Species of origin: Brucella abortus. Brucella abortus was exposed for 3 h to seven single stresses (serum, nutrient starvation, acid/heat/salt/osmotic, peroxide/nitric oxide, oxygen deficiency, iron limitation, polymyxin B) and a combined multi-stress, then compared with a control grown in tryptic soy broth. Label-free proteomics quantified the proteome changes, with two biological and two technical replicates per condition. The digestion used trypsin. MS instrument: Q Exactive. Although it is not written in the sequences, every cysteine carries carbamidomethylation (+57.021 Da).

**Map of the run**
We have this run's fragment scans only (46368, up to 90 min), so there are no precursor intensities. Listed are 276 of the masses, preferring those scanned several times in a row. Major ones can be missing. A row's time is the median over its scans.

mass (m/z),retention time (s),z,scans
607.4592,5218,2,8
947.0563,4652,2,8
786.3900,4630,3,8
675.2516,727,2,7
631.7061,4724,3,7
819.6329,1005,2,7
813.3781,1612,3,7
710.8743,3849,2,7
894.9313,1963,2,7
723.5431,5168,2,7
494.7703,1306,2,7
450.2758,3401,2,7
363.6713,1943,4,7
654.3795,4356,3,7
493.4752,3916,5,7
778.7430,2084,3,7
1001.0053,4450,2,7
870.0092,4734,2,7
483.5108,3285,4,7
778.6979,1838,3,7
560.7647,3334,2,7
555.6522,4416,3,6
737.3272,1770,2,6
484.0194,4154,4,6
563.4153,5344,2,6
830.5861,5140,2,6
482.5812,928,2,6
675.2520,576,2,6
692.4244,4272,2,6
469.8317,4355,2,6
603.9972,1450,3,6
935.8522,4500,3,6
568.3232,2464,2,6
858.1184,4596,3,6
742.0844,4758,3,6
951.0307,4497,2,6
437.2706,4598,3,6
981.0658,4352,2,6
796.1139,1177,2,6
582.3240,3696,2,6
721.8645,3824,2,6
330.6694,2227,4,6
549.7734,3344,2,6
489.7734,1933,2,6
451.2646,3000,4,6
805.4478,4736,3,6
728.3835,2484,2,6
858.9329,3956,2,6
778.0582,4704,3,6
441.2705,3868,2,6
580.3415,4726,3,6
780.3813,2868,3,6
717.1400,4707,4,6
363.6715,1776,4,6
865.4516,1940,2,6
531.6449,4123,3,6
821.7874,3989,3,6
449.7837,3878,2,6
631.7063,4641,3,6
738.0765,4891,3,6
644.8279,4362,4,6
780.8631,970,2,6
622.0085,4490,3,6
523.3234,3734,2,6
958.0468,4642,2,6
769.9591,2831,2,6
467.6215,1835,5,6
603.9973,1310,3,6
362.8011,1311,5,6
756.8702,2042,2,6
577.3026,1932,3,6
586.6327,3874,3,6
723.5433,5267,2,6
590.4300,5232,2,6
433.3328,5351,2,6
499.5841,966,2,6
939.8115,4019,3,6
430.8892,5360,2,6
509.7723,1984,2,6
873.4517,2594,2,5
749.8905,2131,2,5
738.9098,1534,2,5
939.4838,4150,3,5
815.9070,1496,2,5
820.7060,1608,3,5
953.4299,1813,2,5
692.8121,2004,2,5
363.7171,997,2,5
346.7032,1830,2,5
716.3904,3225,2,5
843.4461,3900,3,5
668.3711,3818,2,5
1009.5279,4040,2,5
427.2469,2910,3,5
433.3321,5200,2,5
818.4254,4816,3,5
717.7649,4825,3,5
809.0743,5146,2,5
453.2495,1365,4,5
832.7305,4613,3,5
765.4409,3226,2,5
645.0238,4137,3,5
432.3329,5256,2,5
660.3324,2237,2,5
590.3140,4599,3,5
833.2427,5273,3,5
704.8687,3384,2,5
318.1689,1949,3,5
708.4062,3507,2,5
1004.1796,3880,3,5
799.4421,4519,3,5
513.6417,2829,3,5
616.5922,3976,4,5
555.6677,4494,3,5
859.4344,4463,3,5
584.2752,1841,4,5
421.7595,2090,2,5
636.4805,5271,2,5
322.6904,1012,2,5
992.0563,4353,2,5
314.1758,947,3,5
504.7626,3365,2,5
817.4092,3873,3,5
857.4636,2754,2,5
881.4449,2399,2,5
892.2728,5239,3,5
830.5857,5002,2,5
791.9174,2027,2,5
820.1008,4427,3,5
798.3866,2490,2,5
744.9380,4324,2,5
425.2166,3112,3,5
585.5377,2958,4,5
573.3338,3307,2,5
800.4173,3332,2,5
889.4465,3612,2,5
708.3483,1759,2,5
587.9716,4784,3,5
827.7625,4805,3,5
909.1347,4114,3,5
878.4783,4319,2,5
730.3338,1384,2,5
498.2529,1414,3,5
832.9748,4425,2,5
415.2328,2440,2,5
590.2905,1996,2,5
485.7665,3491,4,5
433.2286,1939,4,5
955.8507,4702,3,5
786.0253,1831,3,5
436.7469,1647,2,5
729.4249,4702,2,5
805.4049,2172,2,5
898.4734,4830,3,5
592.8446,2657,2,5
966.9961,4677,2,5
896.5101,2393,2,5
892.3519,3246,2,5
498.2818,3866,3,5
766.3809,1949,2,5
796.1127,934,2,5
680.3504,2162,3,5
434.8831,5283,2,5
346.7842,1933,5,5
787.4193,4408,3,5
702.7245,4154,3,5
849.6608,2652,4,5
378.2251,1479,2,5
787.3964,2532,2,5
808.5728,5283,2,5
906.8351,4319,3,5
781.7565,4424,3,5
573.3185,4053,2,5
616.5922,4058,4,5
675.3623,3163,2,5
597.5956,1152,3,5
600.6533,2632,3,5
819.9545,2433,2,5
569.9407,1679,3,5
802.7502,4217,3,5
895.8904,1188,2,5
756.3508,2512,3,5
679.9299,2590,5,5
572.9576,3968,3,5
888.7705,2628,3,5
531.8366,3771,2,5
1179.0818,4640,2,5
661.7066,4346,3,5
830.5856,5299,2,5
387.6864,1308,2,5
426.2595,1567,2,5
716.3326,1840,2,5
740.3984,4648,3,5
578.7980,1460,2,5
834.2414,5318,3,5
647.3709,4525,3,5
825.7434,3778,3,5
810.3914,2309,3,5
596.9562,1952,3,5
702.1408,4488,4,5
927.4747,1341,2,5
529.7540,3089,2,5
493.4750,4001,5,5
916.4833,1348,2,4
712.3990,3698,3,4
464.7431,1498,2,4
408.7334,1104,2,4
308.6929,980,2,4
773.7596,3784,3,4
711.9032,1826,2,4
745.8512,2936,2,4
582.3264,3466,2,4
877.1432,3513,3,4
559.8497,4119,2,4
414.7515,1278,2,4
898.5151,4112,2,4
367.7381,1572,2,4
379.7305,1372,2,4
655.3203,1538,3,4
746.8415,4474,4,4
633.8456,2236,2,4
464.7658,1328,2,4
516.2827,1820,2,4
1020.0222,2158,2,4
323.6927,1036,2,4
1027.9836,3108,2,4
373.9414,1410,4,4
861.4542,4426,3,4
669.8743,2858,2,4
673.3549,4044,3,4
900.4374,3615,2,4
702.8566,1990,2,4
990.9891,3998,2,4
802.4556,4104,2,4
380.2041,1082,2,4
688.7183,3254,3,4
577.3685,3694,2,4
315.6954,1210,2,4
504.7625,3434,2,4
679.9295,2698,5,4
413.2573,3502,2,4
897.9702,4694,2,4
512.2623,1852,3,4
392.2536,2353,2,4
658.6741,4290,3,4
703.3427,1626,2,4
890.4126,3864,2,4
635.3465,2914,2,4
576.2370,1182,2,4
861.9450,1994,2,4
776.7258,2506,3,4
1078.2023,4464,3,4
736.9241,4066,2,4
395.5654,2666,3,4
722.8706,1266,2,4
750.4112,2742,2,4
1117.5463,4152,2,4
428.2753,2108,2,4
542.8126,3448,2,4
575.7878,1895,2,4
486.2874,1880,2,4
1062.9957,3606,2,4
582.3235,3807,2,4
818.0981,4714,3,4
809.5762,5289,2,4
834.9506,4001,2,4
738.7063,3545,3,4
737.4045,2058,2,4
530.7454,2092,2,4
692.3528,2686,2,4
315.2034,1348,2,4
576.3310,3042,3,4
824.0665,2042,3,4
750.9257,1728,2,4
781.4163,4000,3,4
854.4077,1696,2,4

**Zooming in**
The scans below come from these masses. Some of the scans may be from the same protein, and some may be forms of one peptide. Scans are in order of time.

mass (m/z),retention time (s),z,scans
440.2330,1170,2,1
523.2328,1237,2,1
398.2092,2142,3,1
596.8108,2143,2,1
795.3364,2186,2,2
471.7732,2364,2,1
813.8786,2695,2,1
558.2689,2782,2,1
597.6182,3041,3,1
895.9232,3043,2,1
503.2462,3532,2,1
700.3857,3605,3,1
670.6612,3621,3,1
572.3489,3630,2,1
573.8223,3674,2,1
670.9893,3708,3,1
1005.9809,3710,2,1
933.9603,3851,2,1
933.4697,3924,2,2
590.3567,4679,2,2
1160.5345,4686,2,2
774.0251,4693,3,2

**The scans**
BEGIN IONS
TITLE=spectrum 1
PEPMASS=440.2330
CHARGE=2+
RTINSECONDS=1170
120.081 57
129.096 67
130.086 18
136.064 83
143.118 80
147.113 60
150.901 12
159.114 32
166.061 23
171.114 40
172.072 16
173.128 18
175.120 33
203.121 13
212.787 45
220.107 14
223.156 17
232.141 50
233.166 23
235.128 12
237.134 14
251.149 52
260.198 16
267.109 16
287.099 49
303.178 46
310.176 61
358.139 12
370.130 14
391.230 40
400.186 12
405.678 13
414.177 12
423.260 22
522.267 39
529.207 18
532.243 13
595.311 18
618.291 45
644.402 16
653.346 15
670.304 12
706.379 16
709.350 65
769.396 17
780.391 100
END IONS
What each peak is: 147.113 y1 +K, 310.176 y2 +Y, 423.260 y3 +I, 595.311 y5 +GD, 709.350 y6 +N, 780.391 y7 +A, 171.114 b2 +VA, 130.086 y1-NH3, 143.118 a2, 287.099 int NGD, 358.139 int ANGD, 400.186 int NGDI
Proposed peptide: VANGDIYK, probability 0.99

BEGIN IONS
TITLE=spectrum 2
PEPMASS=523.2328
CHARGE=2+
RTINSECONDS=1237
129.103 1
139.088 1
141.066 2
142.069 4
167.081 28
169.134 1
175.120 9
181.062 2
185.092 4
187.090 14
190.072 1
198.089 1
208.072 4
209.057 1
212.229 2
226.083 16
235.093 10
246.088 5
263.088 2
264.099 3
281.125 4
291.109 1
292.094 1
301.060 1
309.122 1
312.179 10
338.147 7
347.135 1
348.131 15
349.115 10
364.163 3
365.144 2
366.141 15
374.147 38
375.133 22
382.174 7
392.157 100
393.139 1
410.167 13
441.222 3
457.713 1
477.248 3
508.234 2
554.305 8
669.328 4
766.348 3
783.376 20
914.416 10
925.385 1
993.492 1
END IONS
What each peak is: 175.120 y1 +R, 312.179 y2 +H, 441.222 y3 +E, 554.305 y4 +L, 669.328 y5 +D, 783.376 y6 +N, 914.416 y7 +M, 457.713 y7++, 263.088 b2 +MM, 766.348 y6-NH3, 235.093 a2
Proposed peptide: MMNDLEHR, probability 0.99

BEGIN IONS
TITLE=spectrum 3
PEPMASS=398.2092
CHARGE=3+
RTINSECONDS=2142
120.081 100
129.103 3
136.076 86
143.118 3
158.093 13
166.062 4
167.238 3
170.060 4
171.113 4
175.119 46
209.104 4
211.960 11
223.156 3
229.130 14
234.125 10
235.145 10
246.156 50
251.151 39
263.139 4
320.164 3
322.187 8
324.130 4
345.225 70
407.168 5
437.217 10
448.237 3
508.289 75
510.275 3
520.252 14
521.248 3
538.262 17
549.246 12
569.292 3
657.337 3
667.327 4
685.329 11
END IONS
What each peak is: 175.119 y1 +R, 246.156 y2 +A, 345.225 y3 +V, 508.289 y4 +Y, 251.151 b2 +LH, 322.187 b3 +A, 437.217 b4 +D, 538.262 b5 +T, 685.329 b6 +F, 158.093 y1-NH3, 229.130 y2-NH3, 520.252 b5-H2O, 667.327 b6-H2O, 223.156 a2, 657.337 a6, 143.118 int VA-CO, 171.113 int VA, 209.104 int HA, 235.145 int YV-CO, 263.139 int YV, 324.130 int HAD, 120.081 immonium F, 136.076 immonium Y
Proposed peptide: LHADTFYVAR, probability 0.99

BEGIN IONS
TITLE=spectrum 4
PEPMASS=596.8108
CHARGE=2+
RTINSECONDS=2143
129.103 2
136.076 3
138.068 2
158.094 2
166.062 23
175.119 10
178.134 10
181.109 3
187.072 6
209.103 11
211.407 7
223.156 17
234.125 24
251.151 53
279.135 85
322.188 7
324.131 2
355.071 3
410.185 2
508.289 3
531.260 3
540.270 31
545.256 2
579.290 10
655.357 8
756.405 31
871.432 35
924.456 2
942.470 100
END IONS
The same neutral mass as scan 3, in a different charge state and at about the same time. The peaks in common include scan 3's b2, b3, y1 and y4.
What each peak is: 175.119 y1 +R, 508.289 y4 +YVA, 655.357 y5 +F, 756.405 y6 +T, 871.432 y7 +D, 942.470 y8 +A, 540.270 y9++ +H, 251.151 b2 +LH, 322.188 b3 +A, 158.094 y1-NH3, 924.456 y8-H2O, 531.260 y9-H2O++, 223.156 a2, 181.109 int HA-CO, 187.072 int AD, 209.103 int HA, 324.131 int HAD, 136.076 immonium Y
Proposed peptide: LHADTFYVAR, probability 0.99

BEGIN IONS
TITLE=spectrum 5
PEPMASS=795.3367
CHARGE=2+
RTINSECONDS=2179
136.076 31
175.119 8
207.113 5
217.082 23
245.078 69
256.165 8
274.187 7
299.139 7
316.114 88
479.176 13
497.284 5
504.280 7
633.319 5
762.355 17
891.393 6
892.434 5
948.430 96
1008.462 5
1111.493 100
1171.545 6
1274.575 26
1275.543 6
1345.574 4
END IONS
What each peak is: 175.119 y1 +R, 274.187 y2 +V, 504.280 y4 +TE, 633.319 y5 +E, 762.355 y6 +E, 891.393 y7 +E, 948.430 y8 +G, 1111.493 y9 +Y, 1274.575 y10 +Y, 1345.574 y11 +A, 245.078 b2 +DE, 316.114 b3 +A, 479.176 b4 +Y, 217.082 a2, 136.076 immonium Y
Proposed peptide: DEAYYGEEETEVR, probability 0.99

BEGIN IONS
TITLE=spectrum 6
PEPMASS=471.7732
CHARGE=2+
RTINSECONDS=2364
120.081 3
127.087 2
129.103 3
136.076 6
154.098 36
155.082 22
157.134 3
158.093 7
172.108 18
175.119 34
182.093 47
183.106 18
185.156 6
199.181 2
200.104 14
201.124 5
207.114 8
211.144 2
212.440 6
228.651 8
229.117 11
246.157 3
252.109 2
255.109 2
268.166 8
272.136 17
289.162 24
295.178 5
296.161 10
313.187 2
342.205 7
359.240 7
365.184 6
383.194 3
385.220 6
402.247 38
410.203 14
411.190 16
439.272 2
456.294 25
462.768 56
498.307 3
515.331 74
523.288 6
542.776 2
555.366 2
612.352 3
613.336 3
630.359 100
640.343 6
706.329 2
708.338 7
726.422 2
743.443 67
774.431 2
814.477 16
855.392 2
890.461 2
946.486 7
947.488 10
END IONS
What each peak is: 175.119 y1 +R, 289.162 y2 +N, 402.247 y3 +I, 515.331 y4 +L, 630.359 y5 +D, 743.443 y6 +I, 814.477 y7 +A, 200.104 b2 +QA, 313.187 b3 +I, 158.093 y1-NH3, 272.136 y2-NH3, 385.220 y3-NH3, 498.307 y4-NH3, 612.352 y5-H2O, 613.336 y5-NH3, 726.422 y6-NH3, 182.093 b2-H2O, 295.178 b3-H2O, 296.161 b3-NH3, 410.203 b4-H2O, 411.190 b4-NH3, 523.288 b5-H2O, 172.108 a2, 462.768 p-H2O++, 201.124 int ID-CO, 229.117 int ID, 342.205 int IDL
Proposed peptide: QAIDLINR, probability 0.99

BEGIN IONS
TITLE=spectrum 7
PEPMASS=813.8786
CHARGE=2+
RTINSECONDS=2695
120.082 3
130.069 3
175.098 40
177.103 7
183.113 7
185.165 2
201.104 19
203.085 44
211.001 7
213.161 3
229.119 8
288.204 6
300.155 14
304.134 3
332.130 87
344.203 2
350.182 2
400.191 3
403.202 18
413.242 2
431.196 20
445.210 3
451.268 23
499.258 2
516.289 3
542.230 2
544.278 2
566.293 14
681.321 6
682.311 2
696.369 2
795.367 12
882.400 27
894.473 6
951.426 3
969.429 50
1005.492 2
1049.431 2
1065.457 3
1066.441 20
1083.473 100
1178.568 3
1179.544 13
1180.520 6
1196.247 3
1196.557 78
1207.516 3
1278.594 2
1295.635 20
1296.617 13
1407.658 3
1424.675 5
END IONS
What each peak is: 288.204 y2 +IR, 451.268 y3 +Y, 566.293 y4 +D, 681.321 y5 +D, 795.367 y6 +N, 882.400 y7 +S, 969.429 y8 +S, 1083.473 y9 +N, 1196.557 y10 +L, 1295.635 y11 +V, 1424.675 y12 +E, 203.085 b2 +MA, 332.130 b3 +E, 431.196 b4 +V, 544.278 b5 +L, 951.426 y8-H2O, 1065.457 y9-H2O, 1066.441 y9-NH3, 1179.544 y10-NH3, 1278.594 y11-NH3, 1407.658 y12-NH3, 304.134 a3, 403.202 a4, 516.289 a5, 185.165 int VL-CO, 213.161 int VL, 229.119 int EV, 300.155 int AEV, 413.242 int AEVL
Proposed peptide: MAEVLNSSNDDYIR, probability 0.99

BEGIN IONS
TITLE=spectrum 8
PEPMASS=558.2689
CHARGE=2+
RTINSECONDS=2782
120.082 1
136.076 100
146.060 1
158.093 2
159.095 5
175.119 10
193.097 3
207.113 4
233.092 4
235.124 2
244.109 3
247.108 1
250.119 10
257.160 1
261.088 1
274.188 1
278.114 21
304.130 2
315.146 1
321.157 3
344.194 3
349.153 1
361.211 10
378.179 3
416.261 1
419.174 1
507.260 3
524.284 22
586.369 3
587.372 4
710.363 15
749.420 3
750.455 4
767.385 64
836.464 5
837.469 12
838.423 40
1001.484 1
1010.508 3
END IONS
What each peak is: 175.119 y1 +R, 274.188 y2 +V, 524.284 y4 +YS, 710.363 y5 +W, 767.385 y6 +G, 838.423 y7 +A, 1001.484 y8 +Y, 278.114 b3 +GGY, 349.153 b4 +A, 158.093 y1-NH3, 257.160 y2-NH3, 344.194 y3-NH3, 507.260 y4-NH3, 250.119 a3, 321.157 a4, 244.109 int GW, 315.146 int AGW, 136.076 immonium Y
Proposed peptide: GGYAGWYSVR, probability 0.99

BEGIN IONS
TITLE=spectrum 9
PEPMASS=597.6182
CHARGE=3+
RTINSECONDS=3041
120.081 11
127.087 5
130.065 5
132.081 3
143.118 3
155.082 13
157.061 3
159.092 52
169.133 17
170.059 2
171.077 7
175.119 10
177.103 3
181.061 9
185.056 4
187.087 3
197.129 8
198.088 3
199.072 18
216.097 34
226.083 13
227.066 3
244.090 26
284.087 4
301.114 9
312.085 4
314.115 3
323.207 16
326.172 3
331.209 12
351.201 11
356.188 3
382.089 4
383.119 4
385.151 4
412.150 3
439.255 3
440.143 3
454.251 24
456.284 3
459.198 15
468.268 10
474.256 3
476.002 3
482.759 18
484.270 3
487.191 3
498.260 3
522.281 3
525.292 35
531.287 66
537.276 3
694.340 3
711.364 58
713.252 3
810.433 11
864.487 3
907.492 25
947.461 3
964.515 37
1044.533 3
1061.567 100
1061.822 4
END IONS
What each peak is: 175.119 y1 +R, 331.209 y3 +GV, 468.268 y4 +H, 525.292 y5 +G, 711.364 y6 +W, 356.188 y6++, 810.433 y7 +V, 907.492 y8 +P, 454.251 y8++, 964.515 y9 +G, 482.759 y9++, 1061.567 y10 +P, 531.287 y10++, 244.090 b2 +NE, 301.114 b3 +G, 694.340 y6-NH3, 1044.533 y10-NH3, 226.083 b2-H2O, 227.066 b2-NH3, 284.087 b3-NH3, 713.252 b7-NH3, 216.097 a2, 127.087 int PG-CO, 155.082 int PG, 169.133 int PV-CO, 197.129 int PV, 351.201 int PGPV, 159.092 immonium W
Proposed peptide: NEGDAGWPGPVWGHGVR, probability 0.99

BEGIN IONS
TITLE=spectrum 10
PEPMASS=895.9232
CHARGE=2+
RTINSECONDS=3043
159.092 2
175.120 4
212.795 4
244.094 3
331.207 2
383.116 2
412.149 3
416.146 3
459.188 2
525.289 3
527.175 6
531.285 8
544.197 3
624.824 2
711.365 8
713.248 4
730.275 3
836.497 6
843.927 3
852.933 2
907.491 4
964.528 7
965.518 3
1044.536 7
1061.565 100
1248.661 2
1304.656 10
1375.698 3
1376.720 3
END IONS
The same neutral mass as scan 9, at another charge and at about the same time. Shared peaks include that scan's y1, y3, y5, y6, y8, y9, y10 and y10++.
What each peak is: 175.120 y1 +R, 331.207 y3 +GV, 525.289 y5 +GH, 711.365 y6 +W, 907.491 y8 +PV, 964.528 y9 +G, 1061.565 y10 +P, 531.285 y10++, 1304.656 y12 +GW, 1375.698 y13 +A, 244.094 b2 +NE, 416.146 b4 +GD, 544.197 b6 +AG, 730.275 b7 +W, 1044.536 y10-NH3, 527.175 b6-NH3, 713.248 b7-NH3, 159.092 immonium W
Proposed peptide: NEGDAGWPGPVWGHGVR, probability 0.99

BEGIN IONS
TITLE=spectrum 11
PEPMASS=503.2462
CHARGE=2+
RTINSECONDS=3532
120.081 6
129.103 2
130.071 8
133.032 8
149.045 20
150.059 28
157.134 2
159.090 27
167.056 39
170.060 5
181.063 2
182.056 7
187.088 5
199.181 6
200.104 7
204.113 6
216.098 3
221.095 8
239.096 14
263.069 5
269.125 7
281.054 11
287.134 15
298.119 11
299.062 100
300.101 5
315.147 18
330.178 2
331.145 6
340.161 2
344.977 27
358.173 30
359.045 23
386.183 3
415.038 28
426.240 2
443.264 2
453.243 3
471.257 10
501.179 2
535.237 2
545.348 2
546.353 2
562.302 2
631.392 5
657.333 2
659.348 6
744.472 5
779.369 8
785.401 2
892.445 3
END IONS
What each peak is: 150.059 y1 +M, 221.095 y2 +A, 535.237 y4 +WQ, 287.134 b3 +ASQ, 358.173 b4 +A, 471.257 b5 +I, 657.333 b6 +W, 785.401 b7 +Q, 331.145 y3-H2O, 269.125 b3-H2O, 340.161 b4-H2O, 453.243 b5-H2O, 330.178 a4, 443.264 a5, 386.183 int WQA, 159.090 immonium W
Proposed peptide: ASQAIWQAM, probability 0.99

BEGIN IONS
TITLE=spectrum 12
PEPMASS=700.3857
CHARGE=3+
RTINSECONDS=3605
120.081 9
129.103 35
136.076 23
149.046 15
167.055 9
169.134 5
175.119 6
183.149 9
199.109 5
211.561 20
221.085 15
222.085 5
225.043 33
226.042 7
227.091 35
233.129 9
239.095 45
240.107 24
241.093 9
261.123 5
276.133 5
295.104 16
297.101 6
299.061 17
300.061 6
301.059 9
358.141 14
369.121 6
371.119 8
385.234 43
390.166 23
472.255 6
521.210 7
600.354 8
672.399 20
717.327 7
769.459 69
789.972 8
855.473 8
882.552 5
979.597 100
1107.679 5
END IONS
What each peak is: 175.119 y1 +R, 672.399 y6, 769.459 y7 +P, 385.234 y7++, 882.552 y8 +I, 979.597 y9 +P, 1107.679 y10 +K, 789.972 y14++, 261.123 b2 +YP, 390.166 b3 +E, 521.210 b4 +M, 717.327 b6 +PV, 233.129 a2, 276.133 int FQ, 358.141 int PEM, 472.255 int PVFQ, 600.354 int PVFQK, 120.081 immonium F, 136.076 immonium Y
Proposed peptide: YPEMPVFQKPIPPSVLTR, probability 0.99

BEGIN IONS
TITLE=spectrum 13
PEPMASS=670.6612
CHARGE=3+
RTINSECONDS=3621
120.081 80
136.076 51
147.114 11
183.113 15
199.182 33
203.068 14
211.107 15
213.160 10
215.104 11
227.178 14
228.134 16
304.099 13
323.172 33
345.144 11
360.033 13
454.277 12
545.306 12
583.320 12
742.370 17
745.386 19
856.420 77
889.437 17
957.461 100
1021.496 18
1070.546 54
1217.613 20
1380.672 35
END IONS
What each peak is: 147.114 y1 +K, 454.277 y4 +HGI, 583.320 y5 +E, 856.420 y8 +GTD, 957.461 y9 +T, 1070.546 y10 +L, 1217.613 y11 +F, 1380.672 y12 +Y, 228.134 b2 +LN, 211.107 b2-NH3, 215.104 int DV, 120.081 immonium F, 136.076 immonium Y
Proposed peptide: LNGMDVYFLTGTDEHGIK, probability 0.99

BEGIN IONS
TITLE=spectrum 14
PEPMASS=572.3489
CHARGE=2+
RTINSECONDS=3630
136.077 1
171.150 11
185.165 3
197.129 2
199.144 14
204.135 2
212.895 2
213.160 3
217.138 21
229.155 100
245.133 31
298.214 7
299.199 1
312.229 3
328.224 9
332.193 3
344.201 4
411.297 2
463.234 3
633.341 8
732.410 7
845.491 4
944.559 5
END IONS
What each peak is: 204.135 y2 +GK, 332.193 y4 +GA, 463.234 y5 +M, 633.341 y7 +GL, 732.410 y8 +V, 845.491 y9 +L, 944.559 y10 +V, 199.144 b2 +VV, 298.214 b3 +V, 411.297 b4 +L, 171.150 a2, 312.229 int VVL
Proposed peptide: VVVLVGLMGAGK selected as M+1, probability 0.90

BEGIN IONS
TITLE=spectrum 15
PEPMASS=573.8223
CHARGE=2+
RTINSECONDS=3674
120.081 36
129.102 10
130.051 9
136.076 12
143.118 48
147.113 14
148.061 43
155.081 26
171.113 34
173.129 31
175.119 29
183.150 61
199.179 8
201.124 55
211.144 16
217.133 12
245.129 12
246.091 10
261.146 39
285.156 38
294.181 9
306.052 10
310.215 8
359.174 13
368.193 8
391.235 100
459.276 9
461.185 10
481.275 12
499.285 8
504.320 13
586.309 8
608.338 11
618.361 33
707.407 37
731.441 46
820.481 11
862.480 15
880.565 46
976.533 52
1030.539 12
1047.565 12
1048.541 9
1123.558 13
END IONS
What each peak is: 147.113 y1 +K, 294.181 y2 +F, 391.235 y3 +P, 504.320 y4 +L, 618.361 y5 +N, 731.441 y6 +L, 862.480 y7 +M, 976.533 y8 +N, 1047.565 y9 +A, 171.113 b2 +VA, 285.156 b3 +N, 129.102 y1-H2O, 1030.539 y9-NH3, 143.118 a2, 183.150 int LP-CO, 211.144 int LP, 245.129 int ML, 246.091 int NM, 359.174 int NML, 120.081 immonium F
Proposed peptide: VANMLNLPFK, probability 0.99

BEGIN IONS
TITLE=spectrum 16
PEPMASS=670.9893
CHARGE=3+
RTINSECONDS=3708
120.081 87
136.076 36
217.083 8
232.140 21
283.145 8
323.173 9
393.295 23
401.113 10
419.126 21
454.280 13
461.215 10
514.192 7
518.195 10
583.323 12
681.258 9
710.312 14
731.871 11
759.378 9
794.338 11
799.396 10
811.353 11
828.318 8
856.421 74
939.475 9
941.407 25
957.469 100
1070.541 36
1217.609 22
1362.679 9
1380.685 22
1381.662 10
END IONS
Compared with scan 13, this peptide measures about 0.98 Da heavier. Shared peaks include scan 13's y4, y5, y8, y9, y10, y11 and y12.
What each peak is: 454.280 y4, 583.323 y5 +E, 799.396 y7 +TD, 856.421 y8 +G, 957.469 y9 +T, 1070.541 y10 +L, 1217.609 y11 +F, 1380.685 y12 +Y, 794.338 b7, 941.407 b8 +F, 1362.679 y12-H2O, 731.871 y13-NH3++, 514.192 b5-H2O, 217.083 int TD, 419.126 int N[Deamidated]GMD, 120.081 immonium F, 136.076 immonium Y
Proposed peptide: LN[Deamidated]GMDVYFLTGTDEHGIK, probability 0.90

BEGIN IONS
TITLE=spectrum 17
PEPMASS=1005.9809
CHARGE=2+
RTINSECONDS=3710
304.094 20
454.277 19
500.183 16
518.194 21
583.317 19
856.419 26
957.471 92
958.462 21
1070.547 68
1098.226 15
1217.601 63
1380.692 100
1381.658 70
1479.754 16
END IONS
The same neutral mass as scan 16, in a different charge state and at about the same time. Shared peaks include that scan's y4, y5, y8, y9, y10, y11 and y12.
What each peak is: 454.277 y4, 583.317 y5 +E, 856.419 y8 +GTD, 957.471 y9 +T, 1070.547 y10 +L, 1217.601 y11 +F, 1380.692 y12 +Y, 1479.754 y13 +V, 304.094 int N[Deamidated]GM
Proposed peptide: LN[Deamidated]GMDVYFLTGTDEHGIK, probability 0.90

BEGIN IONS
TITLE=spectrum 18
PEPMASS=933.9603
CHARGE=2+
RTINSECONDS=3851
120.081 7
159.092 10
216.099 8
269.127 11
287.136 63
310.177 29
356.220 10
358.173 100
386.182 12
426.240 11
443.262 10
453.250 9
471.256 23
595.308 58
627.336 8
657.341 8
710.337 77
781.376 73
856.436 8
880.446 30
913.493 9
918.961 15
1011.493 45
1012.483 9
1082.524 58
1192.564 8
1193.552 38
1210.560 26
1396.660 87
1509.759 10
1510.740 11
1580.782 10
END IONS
Compared with scan 11, this peptide measures about 861.43 Da heavier. The peaks in common include that scan's b3, b4, b5 and b6. Shifted by that mass: that scan's y1 to 1011.493 (y9 here), y2 to 1082.524 (y10 here), y4 to 1396.660 (y12 here).
What each peak is: 310.177 y2 +YK, 595.308 y5 +GDI, 710.337 y6 +N[Deamidated], 781.376 y7 +A, 880.446 y8 +V, 1011.493 y9 +M, 1082.524 y10 +A, 1396.660 y12 +WQ, 1509.759 y13 +I, 1580.782 y14 +A, 287.136 b3 +ASQ, 358.173 b4 +A, 471.256 b5 +I, 657.341 b6 +W, 856.436 b8 +QA, 1192.564 y11-H2O, 1193.552 y11-NH3, 269.127 b3-H2O, 453.250 b5-H2O, 443.262 a5, 216.099 int SQ, 386.182 int WQA, 159.092 immonium W
Proposed peptide: ASQAIWQAMVAN[Deamidated]GDIYK, probability 0.99

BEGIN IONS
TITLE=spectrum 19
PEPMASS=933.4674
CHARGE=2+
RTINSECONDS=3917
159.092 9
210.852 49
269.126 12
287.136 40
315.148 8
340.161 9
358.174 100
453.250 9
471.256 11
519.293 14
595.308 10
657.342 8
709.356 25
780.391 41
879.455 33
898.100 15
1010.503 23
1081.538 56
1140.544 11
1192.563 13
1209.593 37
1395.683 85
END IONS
Against scan 18, this peptide measures about 0.99 Da lighter. The peaks in common include that scan's b3, b4, b5, b6 and y5. Shifted by that mass: that scan's y6 to 709.356, y7 to 780.391, y8 to 879.455, y9 to 1010.503, y10 to 1081.538.
What each peak is: 595.308 y5, 709.356 y6 +N, 780.391 y7 +A, 879.455 y8 +V, 1010.503 y9 +M, 1081.538 y10 +A, 1209.593 y11 +Q, 1395.683 y12 +W, 287.136 b3 +ASQ, 358.174 b4 +A, 471.256 b5 +I, 657.342 b6 +W, 1192.563 y11-NH3, 269.126 b3-H2O, 340.161 b4-H2O, 453.250 b5-H2O, 1140.544 b11-NH3, 315.148 int WQ, 159.092 immonium W
Proposed peptide: ASQAIWQAMVANGDIYK, probability 0.99

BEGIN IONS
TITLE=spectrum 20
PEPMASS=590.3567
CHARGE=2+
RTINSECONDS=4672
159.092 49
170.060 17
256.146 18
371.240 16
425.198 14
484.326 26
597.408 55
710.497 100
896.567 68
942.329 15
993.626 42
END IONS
What each peak is: 371.240 y3 +VPR, 484.326 y4 +L, 597.408 y5 +I, 710.497 y6 +L, 896.567 y7 +W, 993.626 y8 +P, 256.146 a2, 159.092 immonium W
Proposed peptide: WPWLILVPR, probability 0.99

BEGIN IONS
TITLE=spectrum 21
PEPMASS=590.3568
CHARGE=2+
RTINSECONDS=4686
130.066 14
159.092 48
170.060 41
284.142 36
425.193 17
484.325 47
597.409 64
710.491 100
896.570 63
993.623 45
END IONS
Same precursor as scan 20 and at about the same time. The peaks in common include that scan's y4, y5, y6, y7 and y8.
What each peak is: 484.325 y4, 597.409 y5 +I, 710.491 y6 +L, 896.570 y7 +W, 993.623 y8 +P, 284.142 b2 +WP, 159.092 immonium W
Proposed peptide: WPWLILVPR, probability 0.99

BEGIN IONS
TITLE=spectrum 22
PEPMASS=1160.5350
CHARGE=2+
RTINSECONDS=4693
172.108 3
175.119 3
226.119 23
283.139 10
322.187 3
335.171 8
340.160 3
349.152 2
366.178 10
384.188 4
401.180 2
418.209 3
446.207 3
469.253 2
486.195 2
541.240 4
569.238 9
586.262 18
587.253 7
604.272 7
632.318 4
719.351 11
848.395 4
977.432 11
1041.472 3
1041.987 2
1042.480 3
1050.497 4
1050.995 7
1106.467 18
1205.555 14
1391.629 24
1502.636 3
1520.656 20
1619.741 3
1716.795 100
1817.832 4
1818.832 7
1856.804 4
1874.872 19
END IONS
What each peak is: 175.119 y1 +R, 322.187 y2 +F, 469.253 y3 +F, 632.318 y4 +Y, 719.351 y5 +S, 848.395 y6 +E, 977.432 y7 +E, 1106.467 y8 +E, 1205.555 y9 +V, 1391.629 y10 +W, 1520.656 y11 +E, 1619.741 y12 +V, 1716.795 y13 +P, 1817.832 y14 +T, 1874.872 y15 +G, 1050.497 y17++ +PQ, 446.207 b4, 604.272 b6 +GT, 1502.636 y11-H2O, 1041.472 y17-H2O++, 1041.987 y17-NH3++, 486.195 b5-NH3, 586.262 b6-H2O, 587.253 b6-NH3, 418.209 a4, 226.119 int PQ, 283.139 int GPQ, 340.160 int GPQG, 384.188 int PQGT, 1042.480 y17-NH3++ 13C, 1050.995 y17++ 13C, 1818.832 y14 13C
Proposed peptide: YGPQGTPVEWVEEESYFFR, probability 0.99

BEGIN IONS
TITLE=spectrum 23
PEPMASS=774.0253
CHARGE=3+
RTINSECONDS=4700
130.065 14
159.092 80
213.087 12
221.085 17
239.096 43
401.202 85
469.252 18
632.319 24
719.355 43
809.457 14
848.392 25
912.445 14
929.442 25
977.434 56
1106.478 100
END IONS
The same neutral mass as scan 22, in a different charge state and at about the same time. Shared peaks include scan 22's y3, y4, y5, y6, y7 and y8.
What each peak is: 469.252 y3 +FFR, 632.319 y4 +Y, 719.355 y5 +S, 848.392 y6 +E, 977.434 y7 +E, 1106.478 y8 +E, 929.442 b9, 159.092 immonium W
Proposed peptide: YGPQGTPVEWVEEESYFFR, probability 0.90

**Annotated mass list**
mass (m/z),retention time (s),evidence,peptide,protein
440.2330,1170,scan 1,VANGDIYK,metG
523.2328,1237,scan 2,MMNDLEHR,"Response regulator, hypothetical (Q57FR9)"
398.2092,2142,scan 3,LHADTFYVAR,HIT domain-containing protein (Q57FX9)
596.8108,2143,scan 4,LHADTFYVAR,HIT domain-containing protein (Q57FX9)
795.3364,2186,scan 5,DEAYYGEEETEVR,metG
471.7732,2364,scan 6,QAIDLINR,"Response regulator, hypothetical (Q57FR9)"
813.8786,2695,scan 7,MAEVLNSSNDDYIR,metG
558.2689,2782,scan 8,GGYAGWYSVR,metG
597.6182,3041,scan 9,NEGDAGWPGPVWGHGVR,HIT domain-containing protein (Q57FX9)
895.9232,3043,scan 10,NEGDAGWPGPVWGHGVR,HIT domain-containing protein (Q57FX9)
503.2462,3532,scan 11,ASQAIWQAM,metG
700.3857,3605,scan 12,YPEMPVFQKPIPPSVLTR,"Response regulator, hypothetical (Q57FR9)"
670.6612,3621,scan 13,LNGMDVYFLTGTDEHGIK,metG
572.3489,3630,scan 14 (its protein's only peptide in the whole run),VVVLVGLMGAGK selected as M+1,aroK (rests on one peptide)
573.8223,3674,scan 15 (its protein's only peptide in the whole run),VANMLNLPFK,aroK (rests on one peptide)
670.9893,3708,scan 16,LN[Deamidated]GMDVYFLTGTDEHGIK,metG
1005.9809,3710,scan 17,LN[Deamidated]GMDVYFLTGTDEHGIK,metG
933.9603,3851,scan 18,ASQAIWQAMVAN[Deamidated]GDIYK,metG
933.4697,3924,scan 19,ASQAIWQAMVANGDIYK,metG
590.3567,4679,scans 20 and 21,WPWLILVPR,HIT domain-containing protein (Q57FX9)
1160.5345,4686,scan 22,YGPQGTPVEWVEEESYFFR,metG
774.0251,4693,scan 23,YGPQGTPVEWVEEESYFFR,metG

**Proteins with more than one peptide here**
- Scans 1, 5, 7, 8, 11, 13, 16, 17, 18, 19, 22 and 23: 8 peptides of Methionine--tRNA ligase (metG, Q57DD3). These scans cover residues 39-56, 82-95, 104-143 and 149-167 of its 515 residues.
- Scans 2, 6 and 12: 3 peptides of Response regulator, hypothetical (BruAb1_0099, Q57FR9). These scans cover residues 1-8, 43-50 and 97-114 of its 125 residues.
- Scans 3, 4, 9, 10, 20 and 21: 3 peptides of HIT domain-containing protein (BruAb1_0035, Q57FX9). These scans cover residues 10-19, 33-41 and 99-115 of its 134 residues.
- Scans 14 and 15: 2 peptides of Shikimate kinase (aroK, Q57AM8). These scans cover residues 25-36 and 43-52 of its 200 residues.